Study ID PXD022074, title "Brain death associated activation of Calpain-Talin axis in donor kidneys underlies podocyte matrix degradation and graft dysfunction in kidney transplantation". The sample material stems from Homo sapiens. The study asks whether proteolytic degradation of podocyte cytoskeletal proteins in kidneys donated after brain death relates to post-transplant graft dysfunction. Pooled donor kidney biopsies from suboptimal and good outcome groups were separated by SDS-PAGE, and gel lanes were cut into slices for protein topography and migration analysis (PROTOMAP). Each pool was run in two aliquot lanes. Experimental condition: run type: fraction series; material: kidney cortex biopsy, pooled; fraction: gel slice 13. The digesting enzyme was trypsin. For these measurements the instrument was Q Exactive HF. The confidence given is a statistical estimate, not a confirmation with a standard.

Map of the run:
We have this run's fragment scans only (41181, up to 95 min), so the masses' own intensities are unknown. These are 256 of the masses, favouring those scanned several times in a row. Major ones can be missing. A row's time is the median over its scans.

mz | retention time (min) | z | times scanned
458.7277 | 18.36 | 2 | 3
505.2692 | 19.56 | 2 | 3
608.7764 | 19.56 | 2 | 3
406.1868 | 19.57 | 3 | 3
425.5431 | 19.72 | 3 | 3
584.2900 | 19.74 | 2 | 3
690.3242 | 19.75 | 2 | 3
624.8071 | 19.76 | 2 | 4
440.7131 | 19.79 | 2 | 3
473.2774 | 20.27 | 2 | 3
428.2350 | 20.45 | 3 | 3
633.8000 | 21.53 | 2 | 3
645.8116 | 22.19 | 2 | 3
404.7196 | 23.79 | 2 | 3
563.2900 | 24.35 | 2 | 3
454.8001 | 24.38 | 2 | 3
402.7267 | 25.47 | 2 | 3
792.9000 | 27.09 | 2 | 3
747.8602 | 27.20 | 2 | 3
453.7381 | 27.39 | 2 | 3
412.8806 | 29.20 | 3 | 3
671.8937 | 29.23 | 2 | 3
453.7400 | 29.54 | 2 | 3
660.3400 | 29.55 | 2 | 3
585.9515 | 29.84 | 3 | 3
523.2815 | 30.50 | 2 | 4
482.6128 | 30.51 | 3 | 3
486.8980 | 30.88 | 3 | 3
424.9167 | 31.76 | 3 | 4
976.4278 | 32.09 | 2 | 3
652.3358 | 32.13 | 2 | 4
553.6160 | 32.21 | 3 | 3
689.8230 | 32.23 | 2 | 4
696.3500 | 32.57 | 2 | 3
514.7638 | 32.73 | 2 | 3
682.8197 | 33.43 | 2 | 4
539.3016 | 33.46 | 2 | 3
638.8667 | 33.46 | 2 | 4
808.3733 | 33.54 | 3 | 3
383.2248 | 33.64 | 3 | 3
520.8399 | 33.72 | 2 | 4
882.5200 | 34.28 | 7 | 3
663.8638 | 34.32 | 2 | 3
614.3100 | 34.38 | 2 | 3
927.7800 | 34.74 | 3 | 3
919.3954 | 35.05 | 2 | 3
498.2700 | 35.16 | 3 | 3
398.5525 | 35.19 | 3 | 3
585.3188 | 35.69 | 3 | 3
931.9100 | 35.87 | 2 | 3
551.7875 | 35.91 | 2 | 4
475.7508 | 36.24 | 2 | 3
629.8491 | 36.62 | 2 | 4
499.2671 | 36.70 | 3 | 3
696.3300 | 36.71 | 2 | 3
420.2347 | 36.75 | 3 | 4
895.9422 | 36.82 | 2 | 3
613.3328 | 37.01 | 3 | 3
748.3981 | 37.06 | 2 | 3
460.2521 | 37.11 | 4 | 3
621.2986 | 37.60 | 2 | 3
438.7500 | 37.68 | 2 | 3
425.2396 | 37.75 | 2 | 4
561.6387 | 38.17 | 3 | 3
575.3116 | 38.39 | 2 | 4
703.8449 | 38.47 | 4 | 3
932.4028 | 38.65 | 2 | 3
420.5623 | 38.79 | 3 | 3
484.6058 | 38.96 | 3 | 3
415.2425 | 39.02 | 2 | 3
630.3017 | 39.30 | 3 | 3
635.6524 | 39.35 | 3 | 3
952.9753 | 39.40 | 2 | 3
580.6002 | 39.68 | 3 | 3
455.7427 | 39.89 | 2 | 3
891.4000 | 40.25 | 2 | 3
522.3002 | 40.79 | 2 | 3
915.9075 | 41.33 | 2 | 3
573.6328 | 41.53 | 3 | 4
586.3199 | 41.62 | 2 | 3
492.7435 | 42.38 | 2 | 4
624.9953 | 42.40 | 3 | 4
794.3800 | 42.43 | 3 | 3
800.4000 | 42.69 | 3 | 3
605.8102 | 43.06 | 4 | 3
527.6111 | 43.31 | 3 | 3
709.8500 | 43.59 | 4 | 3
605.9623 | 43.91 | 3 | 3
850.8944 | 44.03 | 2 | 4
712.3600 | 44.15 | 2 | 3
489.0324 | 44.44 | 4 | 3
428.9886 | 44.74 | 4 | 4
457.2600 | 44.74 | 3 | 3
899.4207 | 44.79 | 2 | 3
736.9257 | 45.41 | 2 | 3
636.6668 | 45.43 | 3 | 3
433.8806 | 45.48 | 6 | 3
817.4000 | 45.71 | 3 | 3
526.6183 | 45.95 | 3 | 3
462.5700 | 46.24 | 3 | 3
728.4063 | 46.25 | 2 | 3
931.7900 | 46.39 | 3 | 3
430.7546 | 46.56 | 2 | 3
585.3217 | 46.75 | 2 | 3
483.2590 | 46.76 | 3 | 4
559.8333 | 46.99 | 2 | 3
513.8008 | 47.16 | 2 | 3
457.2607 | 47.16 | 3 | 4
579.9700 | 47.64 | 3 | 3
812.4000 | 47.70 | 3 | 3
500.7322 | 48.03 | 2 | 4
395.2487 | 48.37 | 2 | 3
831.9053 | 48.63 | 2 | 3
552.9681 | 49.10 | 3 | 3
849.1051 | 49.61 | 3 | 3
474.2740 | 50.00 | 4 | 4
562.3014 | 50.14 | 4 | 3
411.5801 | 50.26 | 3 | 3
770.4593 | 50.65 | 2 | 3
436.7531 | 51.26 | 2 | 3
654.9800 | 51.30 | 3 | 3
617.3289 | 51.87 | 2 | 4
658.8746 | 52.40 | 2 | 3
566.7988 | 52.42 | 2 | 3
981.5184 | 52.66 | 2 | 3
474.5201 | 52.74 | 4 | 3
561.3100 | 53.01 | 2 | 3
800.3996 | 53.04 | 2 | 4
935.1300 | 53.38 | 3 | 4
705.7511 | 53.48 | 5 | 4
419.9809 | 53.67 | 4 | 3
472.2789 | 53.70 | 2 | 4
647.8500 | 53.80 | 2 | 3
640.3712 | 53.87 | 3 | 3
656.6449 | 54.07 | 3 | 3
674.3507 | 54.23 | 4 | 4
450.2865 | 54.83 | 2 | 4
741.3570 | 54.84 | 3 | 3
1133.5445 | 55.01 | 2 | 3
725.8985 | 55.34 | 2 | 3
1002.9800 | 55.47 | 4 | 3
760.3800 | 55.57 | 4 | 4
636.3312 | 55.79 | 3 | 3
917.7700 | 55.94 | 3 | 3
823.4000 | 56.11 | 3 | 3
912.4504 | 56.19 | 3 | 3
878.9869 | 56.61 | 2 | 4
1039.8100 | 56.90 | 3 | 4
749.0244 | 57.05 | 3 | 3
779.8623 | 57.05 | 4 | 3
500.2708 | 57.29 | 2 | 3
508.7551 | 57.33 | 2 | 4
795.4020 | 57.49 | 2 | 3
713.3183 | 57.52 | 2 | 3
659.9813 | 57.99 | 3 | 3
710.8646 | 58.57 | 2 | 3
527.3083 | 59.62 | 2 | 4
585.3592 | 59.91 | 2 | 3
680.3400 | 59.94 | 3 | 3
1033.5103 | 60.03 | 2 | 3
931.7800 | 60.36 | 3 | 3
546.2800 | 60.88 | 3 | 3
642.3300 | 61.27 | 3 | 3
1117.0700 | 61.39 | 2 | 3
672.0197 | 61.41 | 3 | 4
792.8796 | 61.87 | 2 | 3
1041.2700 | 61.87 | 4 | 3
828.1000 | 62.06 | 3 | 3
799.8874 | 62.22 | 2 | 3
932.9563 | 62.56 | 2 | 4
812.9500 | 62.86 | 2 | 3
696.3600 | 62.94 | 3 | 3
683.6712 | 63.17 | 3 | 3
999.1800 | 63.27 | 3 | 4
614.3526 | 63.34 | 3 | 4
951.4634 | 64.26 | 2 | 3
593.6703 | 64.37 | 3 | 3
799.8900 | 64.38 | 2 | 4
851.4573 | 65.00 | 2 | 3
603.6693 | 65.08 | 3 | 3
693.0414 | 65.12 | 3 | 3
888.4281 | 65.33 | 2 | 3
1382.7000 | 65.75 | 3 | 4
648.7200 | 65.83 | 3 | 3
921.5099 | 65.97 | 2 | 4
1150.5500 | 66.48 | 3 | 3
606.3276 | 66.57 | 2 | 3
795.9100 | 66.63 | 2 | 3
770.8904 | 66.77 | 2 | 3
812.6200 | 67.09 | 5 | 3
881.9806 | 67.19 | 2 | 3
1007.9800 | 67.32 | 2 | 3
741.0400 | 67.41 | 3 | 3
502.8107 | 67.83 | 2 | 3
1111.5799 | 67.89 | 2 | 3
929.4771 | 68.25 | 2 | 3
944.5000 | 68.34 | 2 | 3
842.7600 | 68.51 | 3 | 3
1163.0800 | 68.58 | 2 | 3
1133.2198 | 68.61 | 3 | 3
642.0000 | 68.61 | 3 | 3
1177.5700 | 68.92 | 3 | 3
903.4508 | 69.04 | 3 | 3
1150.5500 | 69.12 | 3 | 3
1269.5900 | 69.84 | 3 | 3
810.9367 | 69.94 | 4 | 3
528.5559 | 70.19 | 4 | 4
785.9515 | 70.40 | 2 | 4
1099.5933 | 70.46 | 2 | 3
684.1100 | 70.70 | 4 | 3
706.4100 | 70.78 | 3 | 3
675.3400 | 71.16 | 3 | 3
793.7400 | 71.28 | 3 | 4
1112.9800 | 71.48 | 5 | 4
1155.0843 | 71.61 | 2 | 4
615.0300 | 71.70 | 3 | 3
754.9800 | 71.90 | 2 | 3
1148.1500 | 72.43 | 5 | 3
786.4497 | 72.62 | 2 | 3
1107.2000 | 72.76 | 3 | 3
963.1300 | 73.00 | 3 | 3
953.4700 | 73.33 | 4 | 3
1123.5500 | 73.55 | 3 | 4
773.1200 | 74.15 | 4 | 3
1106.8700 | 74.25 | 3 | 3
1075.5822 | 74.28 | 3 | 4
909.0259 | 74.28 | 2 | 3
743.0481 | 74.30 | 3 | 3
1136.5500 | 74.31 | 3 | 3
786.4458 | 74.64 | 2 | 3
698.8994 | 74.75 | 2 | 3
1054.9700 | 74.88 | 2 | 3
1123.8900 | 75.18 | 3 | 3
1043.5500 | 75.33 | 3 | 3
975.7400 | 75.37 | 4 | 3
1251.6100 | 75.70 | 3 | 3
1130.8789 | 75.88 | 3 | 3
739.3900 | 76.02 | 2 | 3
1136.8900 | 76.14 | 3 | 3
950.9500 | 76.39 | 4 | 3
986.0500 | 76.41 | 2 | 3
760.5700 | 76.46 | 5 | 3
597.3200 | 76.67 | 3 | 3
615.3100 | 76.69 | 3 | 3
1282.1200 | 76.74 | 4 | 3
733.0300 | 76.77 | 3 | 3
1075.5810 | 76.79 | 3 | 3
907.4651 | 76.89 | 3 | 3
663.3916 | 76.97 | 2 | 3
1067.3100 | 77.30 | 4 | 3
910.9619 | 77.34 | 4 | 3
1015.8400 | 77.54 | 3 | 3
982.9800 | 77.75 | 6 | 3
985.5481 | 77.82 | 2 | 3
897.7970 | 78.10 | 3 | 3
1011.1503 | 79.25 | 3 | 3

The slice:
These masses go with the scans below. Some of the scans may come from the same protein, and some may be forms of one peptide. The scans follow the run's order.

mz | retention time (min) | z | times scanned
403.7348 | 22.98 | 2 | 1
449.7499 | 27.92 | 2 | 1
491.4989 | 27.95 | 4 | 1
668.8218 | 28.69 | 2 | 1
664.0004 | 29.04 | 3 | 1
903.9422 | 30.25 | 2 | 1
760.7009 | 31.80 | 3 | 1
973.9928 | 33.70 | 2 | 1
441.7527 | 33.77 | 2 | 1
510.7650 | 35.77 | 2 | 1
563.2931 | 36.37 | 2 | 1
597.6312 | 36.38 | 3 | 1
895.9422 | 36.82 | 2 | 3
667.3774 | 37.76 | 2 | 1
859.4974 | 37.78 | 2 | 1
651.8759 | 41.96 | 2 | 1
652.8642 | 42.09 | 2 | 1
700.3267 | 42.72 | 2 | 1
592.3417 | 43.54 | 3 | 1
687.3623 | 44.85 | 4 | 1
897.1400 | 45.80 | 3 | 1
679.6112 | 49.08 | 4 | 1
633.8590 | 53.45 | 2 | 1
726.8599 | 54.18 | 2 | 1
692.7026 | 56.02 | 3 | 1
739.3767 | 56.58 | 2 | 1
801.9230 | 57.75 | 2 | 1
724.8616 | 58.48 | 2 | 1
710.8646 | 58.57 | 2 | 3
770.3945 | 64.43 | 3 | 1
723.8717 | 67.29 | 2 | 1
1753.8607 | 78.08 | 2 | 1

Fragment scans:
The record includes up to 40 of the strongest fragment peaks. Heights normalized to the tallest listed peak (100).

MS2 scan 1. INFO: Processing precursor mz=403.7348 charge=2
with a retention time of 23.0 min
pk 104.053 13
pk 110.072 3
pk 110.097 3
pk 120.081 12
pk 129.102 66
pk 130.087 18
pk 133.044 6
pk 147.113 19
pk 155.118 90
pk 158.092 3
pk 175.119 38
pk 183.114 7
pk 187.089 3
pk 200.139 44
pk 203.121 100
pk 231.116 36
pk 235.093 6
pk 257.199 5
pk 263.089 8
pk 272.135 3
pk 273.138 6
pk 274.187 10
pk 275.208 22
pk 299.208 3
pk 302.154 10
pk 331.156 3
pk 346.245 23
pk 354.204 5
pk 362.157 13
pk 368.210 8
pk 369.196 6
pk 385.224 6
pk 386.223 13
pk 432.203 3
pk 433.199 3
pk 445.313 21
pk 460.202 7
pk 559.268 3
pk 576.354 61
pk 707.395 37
Top candidate: VMMVAKK (firm)
Ion assignments:
104.053  imm M
129.102  y1-H2O
130.087  y1-NH3
147.113  y1
200.139  int(AK)
203.121  a2
231.116  b2
235.093  int(MM-CO)
257.199  y2-H2O
263.089  int(MM)
275.208  y2
299.208  int(VAK)
302.154  int(MVA)
346.245  y3
354.204  y6(2+)
362.157  b3
445.313  y4
576.354  y5
707.395  y6

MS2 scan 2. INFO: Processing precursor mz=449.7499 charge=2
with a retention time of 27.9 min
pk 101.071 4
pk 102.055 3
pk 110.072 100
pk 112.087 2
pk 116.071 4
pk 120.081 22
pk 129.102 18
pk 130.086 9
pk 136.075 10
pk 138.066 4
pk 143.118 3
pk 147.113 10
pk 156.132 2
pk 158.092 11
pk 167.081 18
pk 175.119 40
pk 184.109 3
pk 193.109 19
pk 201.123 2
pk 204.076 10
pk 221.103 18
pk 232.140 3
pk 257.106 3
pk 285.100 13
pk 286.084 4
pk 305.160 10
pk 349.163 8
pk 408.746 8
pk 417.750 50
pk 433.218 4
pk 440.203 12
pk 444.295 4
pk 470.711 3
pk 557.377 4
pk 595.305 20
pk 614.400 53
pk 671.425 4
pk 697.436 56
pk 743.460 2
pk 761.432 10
Top candidate: HM(+15.99)GLLVGR (firm)
Ion assignments:
110.072  imm H
112.087  imm R-NH3
158.092  y1-NH3
175.119  y1
221.103  b2-CH4SO
232.140  y2
257.106  a2
285.100  b2
417.750  p-CH4SO(2+)
444.295  y4
557.377  y5
614.400  y6
697.436  y7-CH4SO
761.432  y7

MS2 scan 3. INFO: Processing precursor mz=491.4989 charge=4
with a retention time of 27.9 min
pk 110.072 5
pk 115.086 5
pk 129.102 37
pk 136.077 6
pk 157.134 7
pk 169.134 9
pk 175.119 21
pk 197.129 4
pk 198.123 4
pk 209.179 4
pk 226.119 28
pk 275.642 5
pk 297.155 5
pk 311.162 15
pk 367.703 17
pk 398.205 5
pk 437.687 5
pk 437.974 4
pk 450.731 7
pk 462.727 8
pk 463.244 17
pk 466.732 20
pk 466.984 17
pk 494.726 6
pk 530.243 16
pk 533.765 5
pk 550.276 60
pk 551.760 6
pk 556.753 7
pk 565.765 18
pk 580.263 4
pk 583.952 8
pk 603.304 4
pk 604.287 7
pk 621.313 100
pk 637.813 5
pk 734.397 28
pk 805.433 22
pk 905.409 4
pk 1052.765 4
Top candidate: VPQATKAEM(+15.99)DAAIASC(+57.02)KR (good)
Ion assignments:
169.134  a2
175.119  y1
197.129  b2
198.123  int(PQ-CO)
226.119  int(PQ)
275.642  y4(2+)
297.155  int(PQA)
311.162  y5(2+)
367.703  y6(2+)
398.205  int(PQAT)
463.244  y3
466.732  y17(4+)
466.984  y17(4+) 13C
550.276  y4
603.304  y5-H2O
604.287  y5-NH3
621.313  y5
734.397  y6
805.433  y7

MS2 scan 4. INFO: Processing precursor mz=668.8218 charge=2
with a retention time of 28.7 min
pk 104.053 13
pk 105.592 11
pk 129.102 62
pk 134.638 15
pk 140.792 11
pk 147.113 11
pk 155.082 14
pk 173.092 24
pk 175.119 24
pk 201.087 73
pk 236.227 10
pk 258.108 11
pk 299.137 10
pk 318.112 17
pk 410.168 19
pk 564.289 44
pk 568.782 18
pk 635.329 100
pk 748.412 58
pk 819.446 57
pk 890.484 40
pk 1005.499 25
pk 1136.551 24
Top candidate: AEMDAAIASC(+57.02)K(+14.02)R (good)
Ion assignments:
104.053  imm M
173.092  a2
175.119  y1
201.087  b2
258.108  int(DAA)
318.112  int(MDA)
564.289  y4
568.782  y10(2+)
635.329  y5
748.412  y6
819.446  y7
890.484  y8
1005.499  y9
1136.551  y10

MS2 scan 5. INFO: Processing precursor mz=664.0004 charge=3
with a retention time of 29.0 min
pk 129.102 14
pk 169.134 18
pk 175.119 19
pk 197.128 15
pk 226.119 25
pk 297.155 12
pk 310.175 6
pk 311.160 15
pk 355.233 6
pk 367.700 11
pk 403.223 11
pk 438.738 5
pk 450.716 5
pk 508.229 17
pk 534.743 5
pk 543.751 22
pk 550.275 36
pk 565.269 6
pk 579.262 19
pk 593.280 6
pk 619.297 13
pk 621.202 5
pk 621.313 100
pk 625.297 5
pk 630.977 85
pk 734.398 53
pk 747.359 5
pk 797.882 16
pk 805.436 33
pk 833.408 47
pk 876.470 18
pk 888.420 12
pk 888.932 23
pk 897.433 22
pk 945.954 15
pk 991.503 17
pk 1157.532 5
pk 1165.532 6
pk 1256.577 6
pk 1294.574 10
Top candidate: no peptide assigned

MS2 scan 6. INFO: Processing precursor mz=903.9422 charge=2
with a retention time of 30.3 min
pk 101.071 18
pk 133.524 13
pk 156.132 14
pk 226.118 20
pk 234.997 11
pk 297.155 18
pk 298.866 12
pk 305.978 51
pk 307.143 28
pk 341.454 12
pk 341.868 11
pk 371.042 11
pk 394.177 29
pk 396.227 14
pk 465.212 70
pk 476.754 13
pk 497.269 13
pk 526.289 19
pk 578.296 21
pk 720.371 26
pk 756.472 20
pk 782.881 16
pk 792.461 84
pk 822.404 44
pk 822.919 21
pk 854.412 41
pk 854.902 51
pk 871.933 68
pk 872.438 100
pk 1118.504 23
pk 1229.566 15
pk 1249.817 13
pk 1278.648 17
Compared with scan 3, this peptide measures about 156.10 Da lighter. Moved by the same mass: that scan's y3 to 307.143 (y2 here), y4 to 394.177 (y3 here), y5 to 465.212 (y4 here), y6 to 578.296 (y5 here).
Top candidate: VPQATKAEM(+15.99)DAAIASC(+57.02)K (firm)
Ion assignments:
101.071  imm Q
297.155  int(PQA)
307.143  y2
394.177  y3
396.227  b4
465.212  y4
497.269  b5
578.296  y5
720.371  y7
822.404  y16-CH4SO(2+)
854.412  y16(2+)
1229.566  b12

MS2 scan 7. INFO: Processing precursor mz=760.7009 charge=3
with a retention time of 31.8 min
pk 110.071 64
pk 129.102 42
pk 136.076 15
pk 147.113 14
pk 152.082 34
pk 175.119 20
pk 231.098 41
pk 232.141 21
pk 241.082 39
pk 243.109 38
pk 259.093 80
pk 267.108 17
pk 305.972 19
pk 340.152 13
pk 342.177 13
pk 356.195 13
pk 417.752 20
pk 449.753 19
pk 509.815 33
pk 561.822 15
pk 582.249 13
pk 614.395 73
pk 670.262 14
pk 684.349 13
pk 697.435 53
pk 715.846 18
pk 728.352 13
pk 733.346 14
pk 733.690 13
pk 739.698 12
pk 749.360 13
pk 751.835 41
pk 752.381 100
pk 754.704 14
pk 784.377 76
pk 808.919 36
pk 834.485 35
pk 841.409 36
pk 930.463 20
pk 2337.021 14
Compared with scan 2, this peptide measures about 1381.60 Da heavier. Recurring here: scan 2's y1, y2 and y6.
Top candidate: EEVNQIHEDC(+57.02)KHM(+15.99)GLLVGR (good)
Ion assignments:
110.071  imm H
175.119  y1
231.098  a2
232.141  y2
241.082  b2-H2O
243.109  int(NQ)
259.093  b2
267.108  int(HE)
340.152  b3-H2O
342.177  int(VNQ)
356.195  int(NQI)
417.752  y8-CH4SO(2+)
449.753  y8(2+)
582.249  b5-H2O
614.395  y6
697.435  y7-CH4SO
715.846  y12(2+)
752.381  y13-CH4SO(2+)
754.704  p-H2O(3+)
784.377  y13(2+)

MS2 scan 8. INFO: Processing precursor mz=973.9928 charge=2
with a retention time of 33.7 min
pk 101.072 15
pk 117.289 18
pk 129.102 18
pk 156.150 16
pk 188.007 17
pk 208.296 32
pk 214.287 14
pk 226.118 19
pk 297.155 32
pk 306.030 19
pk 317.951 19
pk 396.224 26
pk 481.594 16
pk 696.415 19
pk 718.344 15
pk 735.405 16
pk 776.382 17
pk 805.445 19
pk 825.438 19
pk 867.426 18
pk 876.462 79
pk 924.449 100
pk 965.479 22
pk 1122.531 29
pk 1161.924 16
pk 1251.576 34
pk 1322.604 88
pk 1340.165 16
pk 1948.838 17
Top candidate: VPQATKAEMDAAIASC(+57.02)KR (good)
Ion assignments:
101.072  imm Q
226.118  int(PQ)
297.155  int(PQA)
396.224  b4
696.415  b7
776.382  y14(2+)
805.445  y7
825.438  b8
867.426  y16-NH3(2+)
876.462  y8
924.449  y17(2+)
965.479  p-NH3(2+)
1122.531  y10
1251.576  y11
1322.604  y12

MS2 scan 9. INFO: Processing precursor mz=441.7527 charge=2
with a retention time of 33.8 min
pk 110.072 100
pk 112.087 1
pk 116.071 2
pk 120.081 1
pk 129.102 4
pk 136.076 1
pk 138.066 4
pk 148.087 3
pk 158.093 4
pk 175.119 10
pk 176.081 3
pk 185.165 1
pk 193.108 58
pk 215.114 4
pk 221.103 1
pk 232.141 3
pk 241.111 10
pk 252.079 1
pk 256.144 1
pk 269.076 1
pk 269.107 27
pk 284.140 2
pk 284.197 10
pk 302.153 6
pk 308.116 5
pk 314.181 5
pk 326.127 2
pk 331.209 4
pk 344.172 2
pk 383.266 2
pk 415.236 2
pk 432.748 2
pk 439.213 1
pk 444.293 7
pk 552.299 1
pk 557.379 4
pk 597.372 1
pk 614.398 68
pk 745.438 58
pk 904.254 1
Compared with scan 2, the neutral mass is about 15.99 Da lighter. The peaks in common include scan 2's y1, y2, y4, y5 and y6. Moved by the same mass: scan 2's b2 to 269.107, y7 to 745.438.
Top candidate: HMGLLVGR (firm)
Ion assignments:
110.072  imm H
112.087  imm R-NH3
158.093  y1-NH3
175.119  y1
215.114  y2-NH3
232.141  y2
241.111  a2
269.107  b2
284.197  int(GLL)
302.153  int(MGL)
308.116  b3-H2O
314.181  y3-NH3
326.127  b3
331.209  y3
383.266  int(GLLV)
415.236  int(MGLL)
432.748  p-H2O(2+)
439.213  b4
444.293  y4
552.299  b5
557.379  y5
597.372  y6-NH3
614.398  y6
745.438  y7

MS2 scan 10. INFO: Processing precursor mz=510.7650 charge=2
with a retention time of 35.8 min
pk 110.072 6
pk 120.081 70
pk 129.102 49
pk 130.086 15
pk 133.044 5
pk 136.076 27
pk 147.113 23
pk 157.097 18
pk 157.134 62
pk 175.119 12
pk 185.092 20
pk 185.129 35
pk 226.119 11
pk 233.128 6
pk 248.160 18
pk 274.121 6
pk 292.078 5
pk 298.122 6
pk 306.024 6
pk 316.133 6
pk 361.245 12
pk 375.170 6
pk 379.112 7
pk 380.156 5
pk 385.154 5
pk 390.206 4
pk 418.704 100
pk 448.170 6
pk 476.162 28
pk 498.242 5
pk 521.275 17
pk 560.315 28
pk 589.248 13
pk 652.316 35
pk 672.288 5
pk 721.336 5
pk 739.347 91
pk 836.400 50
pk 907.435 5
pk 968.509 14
Top candidate: IAPSMC(+57.02)ITK (firm)
Ion assignments:
129.102  y1-H2O
130.086  y1-NH3
133.044  imm C(cam)
147.113  y1
157.097  int(PS-CO)
157.134  a2
185.092  int(PS)
185.129  b2
248.160  y2
274.121  int(C(+57.02)I)
292.078  int(MC(+57.02))
298.122  int(PSM-H2O)
316.133  int(PSM)
361.245  y3
375.170  int(C(+57.02)IT)
379.112  int(SMC(+57.02))
418.704  y7(2+)
476.162  int(PSMC(+57.02))
521.275  y4
589.248  int(PSMC(+57.02)I)
652.316  y5
721.336  y6-H2O
739.347  y6
836.400  y7
907.435  y8

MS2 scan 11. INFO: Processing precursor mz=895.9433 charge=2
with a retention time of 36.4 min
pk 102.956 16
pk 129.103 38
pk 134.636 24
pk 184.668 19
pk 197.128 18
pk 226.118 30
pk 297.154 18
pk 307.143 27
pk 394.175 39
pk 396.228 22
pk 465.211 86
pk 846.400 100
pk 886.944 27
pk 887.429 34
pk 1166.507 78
Against scan 6, the neutral mass is about 16.00 Da lighter. Recurring here: scan 6's b4, y2, y3 and y4. Shifted by that mass, divided by the ion's charge: that scan's y16(2+) to 846.400.
Top candidate: VPQATKAEMDAAIASC(+57.02)K (good)
Ion assignments:
129.103  y1-H2O
197.128  b2
226.118  int(PQ)
297.154  int(PQA)
307.143  y2
394.175  y3
396.228  b4
465.211  y4
846.400  y16(2+)
886.944  p-H2O(2+)
887.429  p-NH3(2+)
1166.507  y11

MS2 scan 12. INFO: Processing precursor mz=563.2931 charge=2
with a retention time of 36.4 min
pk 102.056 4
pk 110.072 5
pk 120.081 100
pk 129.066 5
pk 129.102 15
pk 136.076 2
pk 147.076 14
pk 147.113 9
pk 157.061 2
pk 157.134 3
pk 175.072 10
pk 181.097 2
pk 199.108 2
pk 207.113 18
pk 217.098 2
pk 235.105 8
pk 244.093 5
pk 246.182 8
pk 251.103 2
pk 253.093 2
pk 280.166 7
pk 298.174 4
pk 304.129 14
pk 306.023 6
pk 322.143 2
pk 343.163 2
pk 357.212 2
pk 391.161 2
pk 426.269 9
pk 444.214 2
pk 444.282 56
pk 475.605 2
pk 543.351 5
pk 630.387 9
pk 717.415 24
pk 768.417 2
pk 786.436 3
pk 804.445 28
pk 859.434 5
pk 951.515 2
Top candidate: SSFSSSVPTVK (firm)
Ion assignments:
120.081  imm F
129.102  y1-H2O
147.076  a2
147.113  y1
157.061  b2-H2O
175.072  b2
181.097  int(PT-H2O)
199.108  int(PT)
246.182  y2
280.166  int(VPT-H2O)
298.174  int(VPT)
304.129  b3-H2O
322.143  b3
391.161  b4-H2O
426.269  y4-H2O
444.282  y4
543.351  y5
630.387  y6
717.415  y7
786.436  y8-H2O
804.445  y8
951.515  y9

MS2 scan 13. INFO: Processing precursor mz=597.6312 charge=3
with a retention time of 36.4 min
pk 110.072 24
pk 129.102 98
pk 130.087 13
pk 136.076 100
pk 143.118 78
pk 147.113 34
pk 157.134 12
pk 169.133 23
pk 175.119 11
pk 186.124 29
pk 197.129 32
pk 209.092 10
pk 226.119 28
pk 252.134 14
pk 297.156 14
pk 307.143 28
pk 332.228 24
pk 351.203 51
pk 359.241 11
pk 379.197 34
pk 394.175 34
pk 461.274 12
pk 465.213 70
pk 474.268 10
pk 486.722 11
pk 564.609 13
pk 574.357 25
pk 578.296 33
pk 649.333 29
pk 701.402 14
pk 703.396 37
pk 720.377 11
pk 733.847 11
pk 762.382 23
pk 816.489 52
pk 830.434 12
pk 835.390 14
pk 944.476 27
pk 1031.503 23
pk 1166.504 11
The same neutral mass as scan 11, in a different charge state and at about the same time. Shared peaks include that scan's b2, y2, y3, y4 and y11.
Top candidate: VPQATKAEMDAAIASC(+57.02)K (firm)
Ion assignments:
129.102  y1-H2O
130.087  y1-NH3
147.113  y1
169.133  a2
197.129  b2
297.156  int(PQA)
307.143  y2
379.197  b4-NH3
394.175  y3
465.213  y4
564.609  y16(3+)
578.296  y5
649.333  y6
720.377  y7
733.847  y14(2+)
835.390  y8
1166.504  y11

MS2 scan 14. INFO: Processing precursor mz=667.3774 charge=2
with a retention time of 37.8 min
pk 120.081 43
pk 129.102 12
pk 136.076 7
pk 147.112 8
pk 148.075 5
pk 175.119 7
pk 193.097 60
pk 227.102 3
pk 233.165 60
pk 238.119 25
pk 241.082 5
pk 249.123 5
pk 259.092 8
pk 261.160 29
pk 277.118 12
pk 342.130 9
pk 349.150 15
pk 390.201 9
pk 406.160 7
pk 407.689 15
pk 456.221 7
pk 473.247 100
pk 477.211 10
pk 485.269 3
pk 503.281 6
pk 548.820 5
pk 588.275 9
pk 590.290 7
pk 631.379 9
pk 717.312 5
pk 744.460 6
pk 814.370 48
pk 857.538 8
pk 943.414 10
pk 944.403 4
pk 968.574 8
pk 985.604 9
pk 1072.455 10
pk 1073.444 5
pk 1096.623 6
Top candidate: (+57.02)-YQQLIKENLK (fair)
Ion assignments:
129.102  y1-H2O
136.076  imm Y
147.112  y1
193.097  a1
349.150  b2
477.211  b3
485.269  y4-H2O
503.281  y4
548.820  y9-NH3(2+)
590.290  b4
631.379  y5
744.460  y6
857.538  y7
968.574  y8-NH3
985.604  y8
1096.623  y9-NH3

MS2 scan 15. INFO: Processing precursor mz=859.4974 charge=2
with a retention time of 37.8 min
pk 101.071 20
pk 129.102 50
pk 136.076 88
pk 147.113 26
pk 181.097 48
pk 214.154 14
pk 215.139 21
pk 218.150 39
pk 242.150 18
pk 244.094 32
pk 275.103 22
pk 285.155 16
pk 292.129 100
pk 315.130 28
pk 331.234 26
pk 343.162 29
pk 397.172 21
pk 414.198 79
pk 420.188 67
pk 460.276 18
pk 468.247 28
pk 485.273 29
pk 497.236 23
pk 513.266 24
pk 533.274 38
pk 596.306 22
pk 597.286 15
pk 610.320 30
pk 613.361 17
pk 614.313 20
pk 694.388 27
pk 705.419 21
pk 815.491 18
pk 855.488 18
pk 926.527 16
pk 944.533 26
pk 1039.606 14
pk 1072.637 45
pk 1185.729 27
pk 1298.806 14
Top candidate: YQQLIKENLKEIAK (firm)
Ion assignments:
101.071  imm Q
129.102  y1-H2O
136.076  imm Y
147.113  y1
214.154  int(QL-CO)
218.150  y2
242.150  int(QL)
244.094  int(EN)
275.103  b2-NH3
292.129  b2
331.234  y3
420.188  b3
460.276  y4
485.273  int(IKEN)
533.274  b4
694.388  b11(2+)
705.419  y12-NH3(2+)
815.491  y7
926.527  y8-H2O
944.533  y8
1072.637  y9
1185.729  y10
1298.806  y11

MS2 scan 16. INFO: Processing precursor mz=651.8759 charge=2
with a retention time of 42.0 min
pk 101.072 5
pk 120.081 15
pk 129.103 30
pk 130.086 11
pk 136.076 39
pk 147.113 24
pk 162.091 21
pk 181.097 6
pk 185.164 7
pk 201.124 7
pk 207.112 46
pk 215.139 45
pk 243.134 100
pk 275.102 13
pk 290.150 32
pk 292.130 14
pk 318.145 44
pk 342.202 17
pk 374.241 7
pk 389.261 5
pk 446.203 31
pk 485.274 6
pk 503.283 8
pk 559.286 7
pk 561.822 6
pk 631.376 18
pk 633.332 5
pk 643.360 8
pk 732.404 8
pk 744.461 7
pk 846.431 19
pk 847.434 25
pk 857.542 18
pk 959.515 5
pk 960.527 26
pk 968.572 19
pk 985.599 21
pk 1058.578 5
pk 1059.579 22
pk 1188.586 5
Top candidate: (+26.02)-YQQLIKENLK (good)
Ion assignments:
101.072  imm Q
129.103  y1-H2O
130.086  y1-NH3
136.076  imm Y
147.113  y1
162.091  a1
290.150  a2
318.145  b2
374.241  y3
446.203  b3
485.274  y4-H2O
503.283  y4
559.286  b4
631.376  y5
643.360  p-NH3(2+)
744.461  y6
857.542  y7
968.572  y8-NH3
985.599  y8

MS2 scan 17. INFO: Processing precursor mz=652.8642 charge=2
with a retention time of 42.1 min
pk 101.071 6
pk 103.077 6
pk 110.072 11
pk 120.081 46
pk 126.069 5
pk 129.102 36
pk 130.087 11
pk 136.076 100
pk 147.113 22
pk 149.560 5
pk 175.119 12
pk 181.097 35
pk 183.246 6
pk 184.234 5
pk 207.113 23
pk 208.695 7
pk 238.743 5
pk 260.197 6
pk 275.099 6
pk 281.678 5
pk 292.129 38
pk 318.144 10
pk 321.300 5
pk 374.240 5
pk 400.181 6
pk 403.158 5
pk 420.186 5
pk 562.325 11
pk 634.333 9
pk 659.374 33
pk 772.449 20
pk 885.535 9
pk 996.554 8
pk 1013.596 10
Compared with scan 15, the neutral mass is about 413.27 Da lighter. Recurring here: that scan's b2, b3 and y1. Moved by the same mass: that scan's y9 to 659.374 (y5 here), y10 to 772.449 (y6 here), y11 to 885.535 (y7 here).
Top candidate: YQQLIK(+27.99)ENLK (good)
Ion assignments:
101.071  imm Q
129.102  y1-H2O
130.087  y1-NH3
136.076  imm Y
147.113  y1
260.197  y2
275.099  b2-NH3
292.129  b2
374.240  y3
400.181  int(K(+27.99)EN)
403.158  b3-NH3
420.186  b3
562.325  y9-H2O(2+)
659.374  y5
772.449  y6
885.535  y7
1013.596  y8

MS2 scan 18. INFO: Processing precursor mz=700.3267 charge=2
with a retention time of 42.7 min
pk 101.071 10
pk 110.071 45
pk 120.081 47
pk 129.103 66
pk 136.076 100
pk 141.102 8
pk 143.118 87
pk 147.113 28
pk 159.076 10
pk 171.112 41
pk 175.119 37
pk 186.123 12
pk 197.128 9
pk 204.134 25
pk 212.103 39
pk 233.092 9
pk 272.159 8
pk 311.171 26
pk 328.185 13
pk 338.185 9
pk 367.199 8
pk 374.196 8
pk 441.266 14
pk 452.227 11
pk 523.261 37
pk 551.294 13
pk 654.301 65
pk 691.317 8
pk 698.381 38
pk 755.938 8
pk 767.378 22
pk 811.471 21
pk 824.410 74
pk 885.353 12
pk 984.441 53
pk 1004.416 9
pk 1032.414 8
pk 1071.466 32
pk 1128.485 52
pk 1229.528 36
Top candidate: GITGSC(+57.02)GLMANYR (firm)
Ion assignments:
136.076  imm Y
143.118  a2
159.076  int(TG)
171.112  b2
175.119  y1
272.159  b3
311.171  b4-H2O
338.185  y2
452.227  y3
523.261  y4
654.301  y5
691.317  p-H2O(2+)
767.378  y6
824.410  y7
984.441  y8
1071.466  y9
1128.485  y10
1229.528  y11

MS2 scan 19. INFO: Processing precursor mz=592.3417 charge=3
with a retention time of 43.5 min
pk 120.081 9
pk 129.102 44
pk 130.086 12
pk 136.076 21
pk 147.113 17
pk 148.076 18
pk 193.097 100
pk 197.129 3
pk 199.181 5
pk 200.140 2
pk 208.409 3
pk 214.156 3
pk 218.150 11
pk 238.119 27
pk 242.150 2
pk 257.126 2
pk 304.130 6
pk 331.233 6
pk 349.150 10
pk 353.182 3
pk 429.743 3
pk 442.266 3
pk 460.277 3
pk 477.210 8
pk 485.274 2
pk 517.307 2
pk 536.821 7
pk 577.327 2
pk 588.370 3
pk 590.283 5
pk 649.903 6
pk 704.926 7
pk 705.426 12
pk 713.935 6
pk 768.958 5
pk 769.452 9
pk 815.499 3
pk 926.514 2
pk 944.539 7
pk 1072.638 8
Relative to scan 15, this peptide measures about 57.02 Da heavier. Shared peaks include scan 15's y1, y2, y3, y4, y7, y8 and y9. Moved by the same mass: that scan's b2 to 349.150, b3 to 477.210.
Top candidate: (+57.02)-YQQLIKENLKEIAK (fair)
Ion assignments:
129.102  y1-H2O
130.086  y1-NH3
136.076  imm Y
147.113  y1
193.097  a1
200.140  y2-H2O
214.156  int(QL-CO)
218.150  y2
242.150  int(QL)
257.126  int(QQ)
331.233  y3
349.150  b2
442.266  y4-H2O
460.277  y4
477.210  b3
485.274  int(IKEN)
536.821  y9(2+)
588.370  y5
649.903  y11(2+)
704.926  y12-H2O(2+)
705.426  y12-NH3(2+)
713.935  y12(2+)
768.958  y13-H2O(2+)
769.452  y13-NH3(2+)
815.499  y7
944.539  y8
1072.638  y9

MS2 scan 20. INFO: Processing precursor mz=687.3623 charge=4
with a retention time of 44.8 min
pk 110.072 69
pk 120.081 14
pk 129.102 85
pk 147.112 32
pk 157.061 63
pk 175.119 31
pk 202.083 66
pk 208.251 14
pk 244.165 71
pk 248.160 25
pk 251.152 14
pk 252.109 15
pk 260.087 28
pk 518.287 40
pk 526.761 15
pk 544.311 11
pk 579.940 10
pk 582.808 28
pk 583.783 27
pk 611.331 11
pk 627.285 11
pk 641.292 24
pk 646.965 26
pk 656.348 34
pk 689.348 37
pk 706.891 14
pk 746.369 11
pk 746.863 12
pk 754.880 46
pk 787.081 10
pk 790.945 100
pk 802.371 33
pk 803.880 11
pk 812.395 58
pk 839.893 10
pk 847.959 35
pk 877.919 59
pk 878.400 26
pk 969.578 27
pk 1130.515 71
Top candidate: SD(+57.02)KWIDIHNPATNEVIGRVPQATK (tentative); (+57.02)-SDKWIDIHNPATNEVIGRVPQATK (speculative); SDKWID(+57.02)IHNPATNEVIGRVPQATK (speculative)
Localization is not certain.
Ion assignments for the first candidate:
110.072  imm H
129.102  y1-H2O
147.112  y1
248.160  y2
260.087  b2
526.761  b8(2+)
544.311  y5
583.783  b9(2+)
611.331  y17(3+)
706.891  y13(2+)
787.081  y21(3+)
790.945  y15(2+)
802.371  b6
839.893  b14(2+)
847.959  y16(2+)
969.578  y9

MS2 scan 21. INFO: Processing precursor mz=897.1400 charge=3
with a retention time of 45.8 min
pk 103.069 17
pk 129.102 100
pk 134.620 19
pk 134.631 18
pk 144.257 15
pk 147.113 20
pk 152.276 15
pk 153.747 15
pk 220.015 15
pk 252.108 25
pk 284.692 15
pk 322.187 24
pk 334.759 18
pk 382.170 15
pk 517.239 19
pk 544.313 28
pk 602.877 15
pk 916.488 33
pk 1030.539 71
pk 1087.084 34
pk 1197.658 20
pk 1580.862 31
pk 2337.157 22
Top candidate: SDKWIDIHNPATNEVIGRVPQATK (good)
Ion assignments:
129.102  y1-H2O
147.113  y1
252.108  int(HN)
322.187  y6(2+)
517.239  b4
544.313  y5
916.488  y17(2+)
1030.539  y19(2+)
1087.084  y20(2+)
1580.862  y15

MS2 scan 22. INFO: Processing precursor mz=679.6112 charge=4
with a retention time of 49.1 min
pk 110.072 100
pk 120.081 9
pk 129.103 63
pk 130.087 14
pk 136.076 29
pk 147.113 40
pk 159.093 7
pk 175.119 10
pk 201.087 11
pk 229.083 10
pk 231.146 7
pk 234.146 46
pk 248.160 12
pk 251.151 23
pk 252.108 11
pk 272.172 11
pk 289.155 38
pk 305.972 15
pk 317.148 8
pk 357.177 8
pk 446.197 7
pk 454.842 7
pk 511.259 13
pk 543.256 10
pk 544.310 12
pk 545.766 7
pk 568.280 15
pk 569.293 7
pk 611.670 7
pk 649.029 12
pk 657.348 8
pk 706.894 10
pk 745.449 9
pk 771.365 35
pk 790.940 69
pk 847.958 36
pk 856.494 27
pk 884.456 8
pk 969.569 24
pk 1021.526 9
Relative to scan 21, the neutral mass is about 26.02 Da heavier. Recurring here: scan 21's y1 and y5. Shifted by that mass: scan 21's b4 to 543.256.
Top candidate: (+26.02)-SDKWIDIHNPATNEVIGRVPQATK (good)
Ion assignments:
110.072  imm H
129.103  y1-H2O
130.087  y1-NH3
147.113  y1
159.093  imm W
201.087  a2
229.083  b2
248.160  y2
251.151  int(IH)
252.108  int(HN)
357.177  b3
511.259  b8(2+)
543.256  b4
544.310  y5
568.280  b9(2+)
649.029  y18(3+)
706.894  y13(2+)
771.365  b6
790.940  y15(2+)
847.958  y16(2+)
856.494  y8
884.456  b7
969.569  y9
1021.526  b8

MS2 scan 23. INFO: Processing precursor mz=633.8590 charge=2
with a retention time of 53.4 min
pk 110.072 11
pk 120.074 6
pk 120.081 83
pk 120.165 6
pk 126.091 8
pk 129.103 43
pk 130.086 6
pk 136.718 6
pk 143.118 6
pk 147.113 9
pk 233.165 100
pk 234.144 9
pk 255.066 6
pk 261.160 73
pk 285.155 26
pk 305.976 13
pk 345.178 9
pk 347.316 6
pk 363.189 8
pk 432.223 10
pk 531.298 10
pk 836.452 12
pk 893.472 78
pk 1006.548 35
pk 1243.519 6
Top candidate: LFIGGK(+42.01)FVESK (good)
Ion assignments:
120.081  imm F
126.091  imm K(ac)-NH3
129.103  y1-H2O
130.086  y1-NH3
143.118  imm K(ac)
147.113  y1
233.165  a2
234.144  y2
261.160  b2
285.155  int(GGK(+42.01))
345.178  y3-H2O
363.189  y3
432.223  int(GGK(+42.01)F)
836.452  y7
893.472  y8
1006.548  y9

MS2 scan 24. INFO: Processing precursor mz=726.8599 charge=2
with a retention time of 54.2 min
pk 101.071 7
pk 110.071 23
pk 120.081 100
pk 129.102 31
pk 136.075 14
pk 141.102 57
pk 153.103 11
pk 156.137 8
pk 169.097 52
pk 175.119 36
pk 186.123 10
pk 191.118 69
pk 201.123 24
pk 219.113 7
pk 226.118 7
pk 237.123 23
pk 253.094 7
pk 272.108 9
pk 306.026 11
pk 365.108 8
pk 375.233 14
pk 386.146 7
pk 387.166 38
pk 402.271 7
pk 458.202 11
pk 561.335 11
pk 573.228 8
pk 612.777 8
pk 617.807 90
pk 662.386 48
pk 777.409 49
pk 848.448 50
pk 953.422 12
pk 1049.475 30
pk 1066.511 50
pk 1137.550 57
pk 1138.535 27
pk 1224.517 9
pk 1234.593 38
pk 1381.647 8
Top candidate: AFPAW(+31.99)ADTSVLSR (good)
Ion assignments:
120.081  imm F
141.102  int(PA-CO)
169.097  int(PA)
175.119  y1
191.118  a2
201.123  int(LS)
219.113  b2
375.233  y3
387.166  int(PAW(+31.99))
458.202  int(PAW(+31.99)A)
561.335  y5
573.228  int(PAW(+31.99)AD)
617.807  y11(2+)
662.386  y6
777.409  y7
848.448  y8
1066.511  y9
1137.550  y10
1234.593  y11

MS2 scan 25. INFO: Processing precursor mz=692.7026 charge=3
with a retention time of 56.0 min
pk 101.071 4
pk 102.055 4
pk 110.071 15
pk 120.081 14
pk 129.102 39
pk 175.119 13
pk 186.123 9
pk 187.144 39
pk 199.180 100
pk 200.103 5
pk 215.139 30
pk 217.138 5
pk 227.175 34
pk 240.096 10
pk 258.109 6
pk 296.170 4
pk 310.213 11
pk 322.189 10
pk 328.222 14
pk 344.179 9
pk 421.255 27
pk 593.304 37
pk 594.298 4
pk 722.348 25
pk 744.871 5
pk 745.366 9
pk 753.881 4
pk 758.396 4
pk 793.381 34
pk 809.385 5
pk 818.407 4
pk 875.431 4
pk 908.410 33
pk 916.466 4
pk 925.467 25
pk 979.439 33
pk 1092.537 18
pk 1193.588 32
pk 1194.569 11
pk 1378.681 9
Top candidate: LITLEQGKTLADAEGDVFR (firm)
Ion assignments:
101.071  imm Q
102.055  imm E
120.081  imm F
175.119  y1
186.123  int(GK)
187.144  int(IT-CO)
199.180  a2
215.139  int(IT)
227.175  b2
240.096  int(EQ-H2O)
258.109  int(EQ)
310.213  b3-H2O
322.189  y2
328.222  b3
344.179  int(TLE)
421.255  y3
593.304  y5
722.348  y6
744.871  y14-H2O(2+)
745.366  y14-NH3(2+)
753.881  y14(2+)
793.381  y7
809.385  y15-H2O(2+)
818.407  y15(2+)
908.410  y8
916.466  y17-H2O(2+)
925.467  y17(2+)
979.439  y9
1092.537  y10
1193.588  y11
1378.681  y13

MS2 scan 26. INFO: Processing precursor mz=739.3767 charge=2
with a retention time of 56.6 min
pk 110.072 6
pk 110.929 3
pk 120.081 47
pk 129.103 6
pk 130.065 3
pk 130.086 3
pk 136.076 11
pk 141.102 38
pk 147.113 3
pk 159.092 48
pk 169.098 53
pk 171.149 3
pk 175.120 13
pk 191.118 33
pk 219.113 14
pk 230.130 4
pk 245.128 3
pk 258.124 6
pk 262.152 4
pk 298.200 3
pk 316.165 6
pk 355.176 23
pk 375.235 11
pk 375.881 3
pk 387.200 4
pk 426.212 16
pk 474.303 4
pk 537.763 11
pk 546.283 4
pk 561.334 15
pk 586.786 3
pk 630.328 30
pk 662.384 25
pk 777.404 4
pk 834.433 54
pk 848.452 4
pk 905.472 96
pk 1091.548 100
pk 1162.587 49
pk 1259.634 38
Compared with scan 24, this peptide measures about 25.03 Da heavier. The peaks in common include scan 24's b2, y1, y3, y5 and y6. Shifted by that mass, divided by the ion's charge: scan 24's y9 to 1091.548, y10 to 1162.587, y11 to 1259.634, y11(2+) to 630.328.
Top candidate: AFPAWAD(+57.02)TSVLSR (fair)
Ion assignments:
120.081  imm F
141.102  int(PA-CO)
159.092  imm W
169.098  int(PA)
175.120  y1
191.118  a2
219.113  b2
230.130  int(AW-CO)
245.128  y2-NH3
258.124  int(AW)
262.152  y2
316.165  b3
355.176  int(PAW)
375.235  y3
387.200  b4
426.212  int(PAWA)
474.303  y4
537.763  y9-NH3(2+)
546.283  y9(2+)
561.334  y5
630.328  y11(2+)
662.384  y6
834.433  y7
905.472  y8
1091.548  y9
1162.587  y10
1259.634  y11

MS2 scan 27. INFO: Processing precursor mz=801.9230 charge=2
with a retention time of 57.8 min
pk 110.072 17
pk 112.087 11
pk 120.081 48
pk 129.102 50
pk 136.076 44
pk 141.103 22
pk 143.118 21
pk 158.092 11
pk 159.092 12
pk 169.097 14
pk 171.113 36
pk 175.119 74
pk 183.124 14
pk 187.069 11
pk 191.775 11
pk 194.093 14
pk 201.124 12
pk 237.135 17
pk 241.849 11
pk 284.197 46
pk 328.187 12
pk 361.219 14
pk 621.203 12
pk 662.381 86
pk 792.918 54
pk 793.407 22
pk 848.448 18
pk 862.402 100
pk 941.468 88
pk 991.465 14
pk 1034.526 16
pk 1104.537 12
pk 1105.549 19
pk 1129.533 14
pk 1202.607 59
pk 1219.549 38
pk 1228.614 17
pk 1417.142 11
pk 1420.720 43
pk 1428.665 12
Relative to scan 24, the neutral mass is about 150.13 Da heavier. Shared peaks include that scan's y1, y6 and y8.
Top candidate: (+26.02)-RAFPAWADTSVLSR (good)
Ion assignments:
112.087  imm R-NH3
120.081  imm F
141.103  int(PA-CO)
158.092  y1-NH3
159.092  imm W
169.097  int(PA)
175.119  y1
183.124  b1
187.069  int(AD)
201.124  int(LS)
237.135  b2-NH3
662.381  y6
792.918  p-H2O(2+)
793.407  p-NH3(2+)
848.448  y8
941.468  b8
1034.526  y9
1105.549  y10
1129.533  b10
1202.607  y11
1228.614  b11
1420.720  y13

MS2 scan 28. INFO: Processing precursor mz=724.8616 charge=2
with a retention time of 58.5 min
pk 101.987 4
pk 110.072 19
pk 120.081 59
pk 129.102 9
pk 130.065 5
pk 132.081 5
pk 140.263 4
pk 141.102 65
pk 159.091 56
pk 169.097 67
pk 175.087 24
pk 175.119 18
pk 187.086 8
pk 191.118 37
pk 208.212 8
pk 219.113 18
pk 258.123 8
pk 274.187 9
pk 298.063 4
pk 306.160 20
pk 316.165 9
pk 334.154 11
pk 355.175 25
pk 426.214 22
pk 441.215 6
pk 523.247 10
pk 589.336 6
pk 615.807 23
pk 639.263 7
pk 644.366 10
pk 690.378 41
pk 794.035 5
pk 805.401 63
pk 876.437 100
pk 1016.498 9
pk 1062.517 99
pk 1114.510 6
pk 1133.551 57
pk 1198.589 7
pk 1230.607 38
Top candidate: AFPAWADTSVLS(+27.99)R (tentative); AFPAWADTS(+27.99)VLSR (tentative)
Localization is not certain.
Ion assignments for the first candidate:
120.081  imm F
141.102  int(PA-CO)
159.091  imm W
169.097  int(PA)
175.119  y1
191.118  a2
219.113  b2
258.123  int(AW)
316.165  b3
355.175  int(PAW)
426.214  int(PAWA)
523.247  y9-NH3(2+)
589.336  y5
615.807  y11(2+)
690.378  y6
805.401  y7
876.437  y8
1062.517  y9
1133.551  y10
1230.607  y11

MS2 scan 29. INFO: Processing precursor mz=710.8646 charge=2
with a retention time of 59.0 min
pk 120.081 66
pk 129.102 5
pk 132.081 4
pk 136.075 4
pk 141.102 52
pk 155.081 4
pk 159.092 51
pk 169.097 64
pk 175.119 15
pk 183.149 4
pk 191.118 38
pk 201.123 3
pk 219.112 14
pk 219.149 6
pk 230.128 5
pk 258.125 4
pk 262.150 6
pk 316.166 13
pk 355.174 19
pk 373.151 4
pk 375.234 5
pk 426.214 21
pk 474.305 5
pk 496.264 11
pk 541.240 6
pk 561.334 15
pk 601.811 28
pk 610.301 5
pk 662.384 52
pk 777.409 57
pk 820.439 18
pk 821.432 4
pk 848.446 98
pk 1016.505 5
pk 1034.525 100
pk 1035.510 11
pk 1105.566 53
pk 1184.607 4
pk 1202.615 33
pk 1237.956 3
Against scan 24, this peptide measures about 31.99 Da lighter. Shared peaks include scan 24's b2, y1, y3, y5, y6, y7 and y8. Moved by the same mass, divided by the ion's charge: scan 24's y9 to 1034.525, y10 to 1105.566, y11 to 1202.615, y11(2+) to 601.811.
Top candidate: AFPAWADTSVLSR (firm)
Ion assignments:
120.081  imm F
141.102  int(PA-CO)
159.092  imm W
169.097  int(PA)
175.119  y1
191.118  a2
201.123  int(LS)
219.112  b2
230.128  int(AW-CO)
258.125  int(AW)
262.150  y2
316.166  b3
355.174  int(PAW)
373.151  int(WAD)
375.234  y3
426.214  int(PAWA)
474.305  y4
541.240  int(PAWAD)
561.334  y5
601.811  y11(2+)
662.384  y6
777.409  y7
848.446  y8
1016.505  y9-H2O
1034.525  y9
1105.566  y10
1184.607  y11-H2O
1202.615  y11

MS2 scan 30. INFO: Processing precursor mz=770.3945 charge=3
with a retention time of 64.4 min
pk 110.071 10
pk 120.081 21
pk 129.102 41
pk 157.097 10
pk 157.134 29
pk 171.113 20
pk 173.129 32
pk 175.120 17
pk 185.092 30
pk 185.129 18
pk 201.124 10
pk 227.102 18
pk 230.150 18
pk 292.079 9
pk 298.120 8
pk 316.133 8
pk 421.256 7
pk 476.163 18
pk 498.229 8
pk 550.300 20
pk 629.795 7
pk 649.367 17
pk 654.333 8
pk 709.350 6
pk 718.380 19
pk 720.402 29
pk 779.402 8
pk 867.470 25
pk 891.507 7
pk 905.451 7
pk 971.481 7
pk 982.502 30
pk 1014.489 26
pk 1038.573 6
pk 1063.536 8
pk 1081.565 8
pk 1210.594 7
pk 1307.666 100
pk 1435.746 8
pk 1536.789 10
Compared with scan 10, the neutral mass is about 1288.65 Da heavier. Recurring here: scan 10's b2. Moved by the same mass: scan 10's y1 to 1435.746 (y12 here), y2 to 1536.789 (y13 here).
Top candidate: IAPSMC(+57.02)ITKPEVDFAVEVFR (firm)
Ion assignments:
120.081  imm F
157.097  int(PS-CO)
157.134  a2
171.113  int(AV)
175.120  y1
185.092  int(PS)
185.129  b2
227.102  int(PE)
230.150  int(TK)
292.079  int(MC(+57.02))
298.120  int(PSM-H2O)
316.133  int(PSM)
421.256  y3
476.163  int(PSMC(+57.02))
550.300  y4
649.367  y5
654.333  y11(2+)
718.380  y12(2+)
720.402  y6
867.470  y7
905.451  y15(2+)
982.502  y8
1014.489  y17(2+)
1063.536  y9-H2O
1081.565  y9
1210.594  y10
1307.666  y11
1435.746  y12
1536.789  y13

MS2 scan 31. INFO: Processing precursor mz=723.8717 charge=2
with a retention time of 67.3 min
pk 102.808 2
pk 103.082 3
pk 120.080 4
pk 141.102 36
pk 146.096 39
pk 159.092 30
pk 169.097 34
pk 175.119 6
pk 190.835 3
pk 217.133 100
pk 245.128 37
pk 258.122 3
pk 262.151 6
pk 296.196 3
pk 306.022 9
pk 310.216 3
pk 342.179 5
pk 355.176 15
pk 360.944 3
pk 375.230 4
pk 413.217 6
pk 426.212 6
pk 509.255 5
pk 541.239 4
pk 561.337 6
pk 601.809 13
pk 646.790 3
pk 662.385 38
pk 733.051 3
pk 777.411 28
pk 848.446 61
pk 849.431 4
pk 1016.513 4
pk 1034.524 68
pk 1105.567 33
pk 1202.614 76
Relative to scan 29, this peptide measures about 26.01 Da heavier. Shared peaks include scan 29's y5, y6, y7, y8, y9, y10, y11 and y11(2+). Moved by the same mass: scan 29's b2 to 245.128, b3 to 342.179.
Top candidate: (+26.02)-AFPAWADTSVLSR (fair)
Ion assignments:
120.080  imm F
141.102  int(PA-CO)
159.092  imm W
169.097  int(PA)
175.119  y1
217.133  a2
245.128  b2
258.122  int(AW)
262.151  y2
342.179  b3
355.176  int(PAW)
375.230  y3
413.217  b4
426.212  int(PAWA)
509.255  y9-NH3(2+)
541.239  int(PAWAD)
561.337  y5
601.809  y11(2+)
662.385  y6
777.411  y7
848.446  y8
1016.513  y9-H2O
1034.524  y9
1105.567  y10
1202.614  y11

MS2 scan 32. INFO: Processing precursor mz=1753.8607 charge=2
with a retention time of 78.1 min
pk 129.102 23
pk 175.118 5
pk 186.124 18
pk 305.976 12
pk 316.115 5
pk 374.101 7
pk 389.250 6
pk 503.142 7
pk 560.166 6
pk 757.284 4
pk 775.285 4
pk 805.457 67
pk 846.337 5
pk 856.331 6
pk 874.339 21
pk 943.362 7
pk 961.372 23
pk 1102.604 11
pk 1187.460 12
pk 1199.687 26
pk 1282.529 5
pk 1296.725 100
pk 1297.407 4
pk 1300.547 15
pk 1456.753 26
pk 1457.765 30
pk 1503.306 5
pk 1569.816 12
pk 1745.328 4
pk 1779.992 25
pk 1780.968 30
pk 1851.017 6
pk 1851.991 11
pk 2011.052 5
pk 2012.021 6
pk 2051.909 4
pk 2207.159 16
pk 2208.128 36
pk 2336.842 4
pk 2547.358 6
Top candidate: C(+39.99)TEEGKWSPELPVC(+57.02)APIIC(+57.02)PPPSIPTFATLR (fair)
Ion assignments:
175.118  y1
186.124  int(GK)
316.115  int(EEG)
374.101  b3
389.250  y3
503.142  b4
560.166  b5
805.457  y7
856.331  b7-H2O
874.339  b7
943.362  b8-H2O
961.372  b8
1187.460  b10
1199.687  y11
1282.529  b11-H2O
1296.725  y12
1300.547  b11
1456.753  y13
1457.765  y13 13C
1569.816  y14
1745.328  p-NH3(2+)
1779.992  y16
1851.017  y17
2011.052  y18
2207.159  y20

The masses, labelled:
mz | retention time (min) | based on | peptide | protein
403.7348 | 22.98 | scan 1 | VMMVAKK | PDIA3
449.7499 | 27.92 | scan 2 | HM(+15.99)GLLVGR | AGXT2
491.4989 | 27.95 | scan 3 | VPQATKAEM(+15.99)DAAIASC(+57.02)KR | ALDH6A1
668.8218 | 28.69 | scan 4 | AEMDAAIASC(+57.02)K(+14.02)R | ALDH6A1
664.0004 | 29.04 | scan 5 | unlabelled | -
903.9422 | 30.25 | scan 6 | VPQATKAEM(+15.99)DAAIASC(+57.02)K | ALDH6A1
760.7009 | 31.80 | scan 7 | EEVNQIHEDC(+57.02)KHM(+15.99)GLLVGR | AGXT2
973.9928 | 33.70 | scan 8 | VPQATKAEMDAAIASC(+57.02)KR | ALDH6A1
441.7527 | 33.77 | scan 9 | HMGLLVGR | AGXT2
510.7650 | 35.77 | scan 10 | IAPSMC(+57.02)ITK | AGXT2
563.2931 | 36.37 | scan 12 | SSFSSSVPTVK | ALDH6A1
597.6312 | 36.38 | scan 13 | VPQATKAEMDAAIASC(+57.02)K | ALDH6A1
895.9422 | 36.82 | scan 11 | VPQATKAEMDAAIASC(+57.02)K | ALDH6A1
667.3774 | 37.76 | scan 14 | (+57.02)-YQQLIKENLK (uncertain) | ALDH6A1, if the peptide is right
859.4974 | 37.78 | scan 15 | YQQLIKENLKEIAK | ALDH6A1
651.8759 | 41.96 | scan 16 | (+26.02)-YQQLIKENLK | ALDH6A1
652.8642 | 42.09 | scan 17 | YQQLIK(+27.99)ENLK | ALDH6A1
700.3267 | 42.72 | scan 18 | GITGSC(+57.02)GLMANYR | MLYCD
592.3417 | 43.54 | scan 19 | (+57.02)-YQQLIKENLKEIAK (uncertain) | ALDH6A1, if the peptide is right
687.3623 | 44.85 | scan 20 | SD(+57.02)KWIDIHNPATNEVIGRVPQATK (uncertain) | ALDH6A1, if the peptide is right
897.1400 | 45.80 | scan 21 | SDKWIDIHNPATNEVIGRVPQATK | ALDH6A1
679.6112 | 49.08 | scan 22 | (+26.02)-SDKWIDIHNPATNEVIGRVPQATK | ALDH6A1
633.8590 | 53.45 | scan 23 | LFIGGK(+42.01)FVESK | ALDH6A1
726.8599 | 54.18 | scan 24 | AFPAW(+31.99)ADTSVLSR | ALDH6A1
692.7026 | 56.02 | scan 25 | LITLEQGKTLADAEGDVFR | ALDH6A1
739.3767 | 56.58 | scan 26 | AFPAWAD(+57.02)TSVLSR (uncertain) | ALDH6A1, if the peptide is right
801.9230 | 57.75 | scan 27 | (+26.02)-RAFPAWADTSVLSR | ALDH6A1
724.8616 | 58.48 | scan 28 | AFPAWADTSVLS(+27.99)R (site uncertain) | ALDH6A1
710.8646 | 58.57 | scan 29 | AFPAWADTSVLSR | ALDH6A1
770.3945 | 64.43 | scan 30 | IAPSMC(+57.02)ITKPEVDFAVEVFR | AGXT2
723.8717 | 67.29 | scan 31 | (+26.02)-AFPAWADTSVLSR (uncertain) | ALDH6A1, if the peptide is right
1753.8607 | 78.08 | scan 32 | C(+39.99)TEEGKWSPELPVC(+57.02)APIIC(+57.02)PPPSIPTFATLR (uncertain) | APOH, if the peptide is right

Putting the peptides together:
- Scans 2, 7, 9, 10 and 30: 4 peptides of Alanine--glyoxylate aminotransferase 2, mitochondrial (AGXT2, Q9BYV1). These scans cover residues 455-473 and 483-502 of its 514 residues.
- Scans 3, 4, 6, 8, 11, 12, 13, 15, 16, 17, 21, 22, 23, 24, 25, 27, 28 and 29: 11 peptides of Methylmalonate-semialdehyde/malonate-semialdehyde dehydrogenase [acylating], mitochondrial (ALDH6A1, Q02252). These scans cover residues 31-101 and 108-140 of its 535 residues. Scans 14, 19, 20, 26 and 31 may belong here too.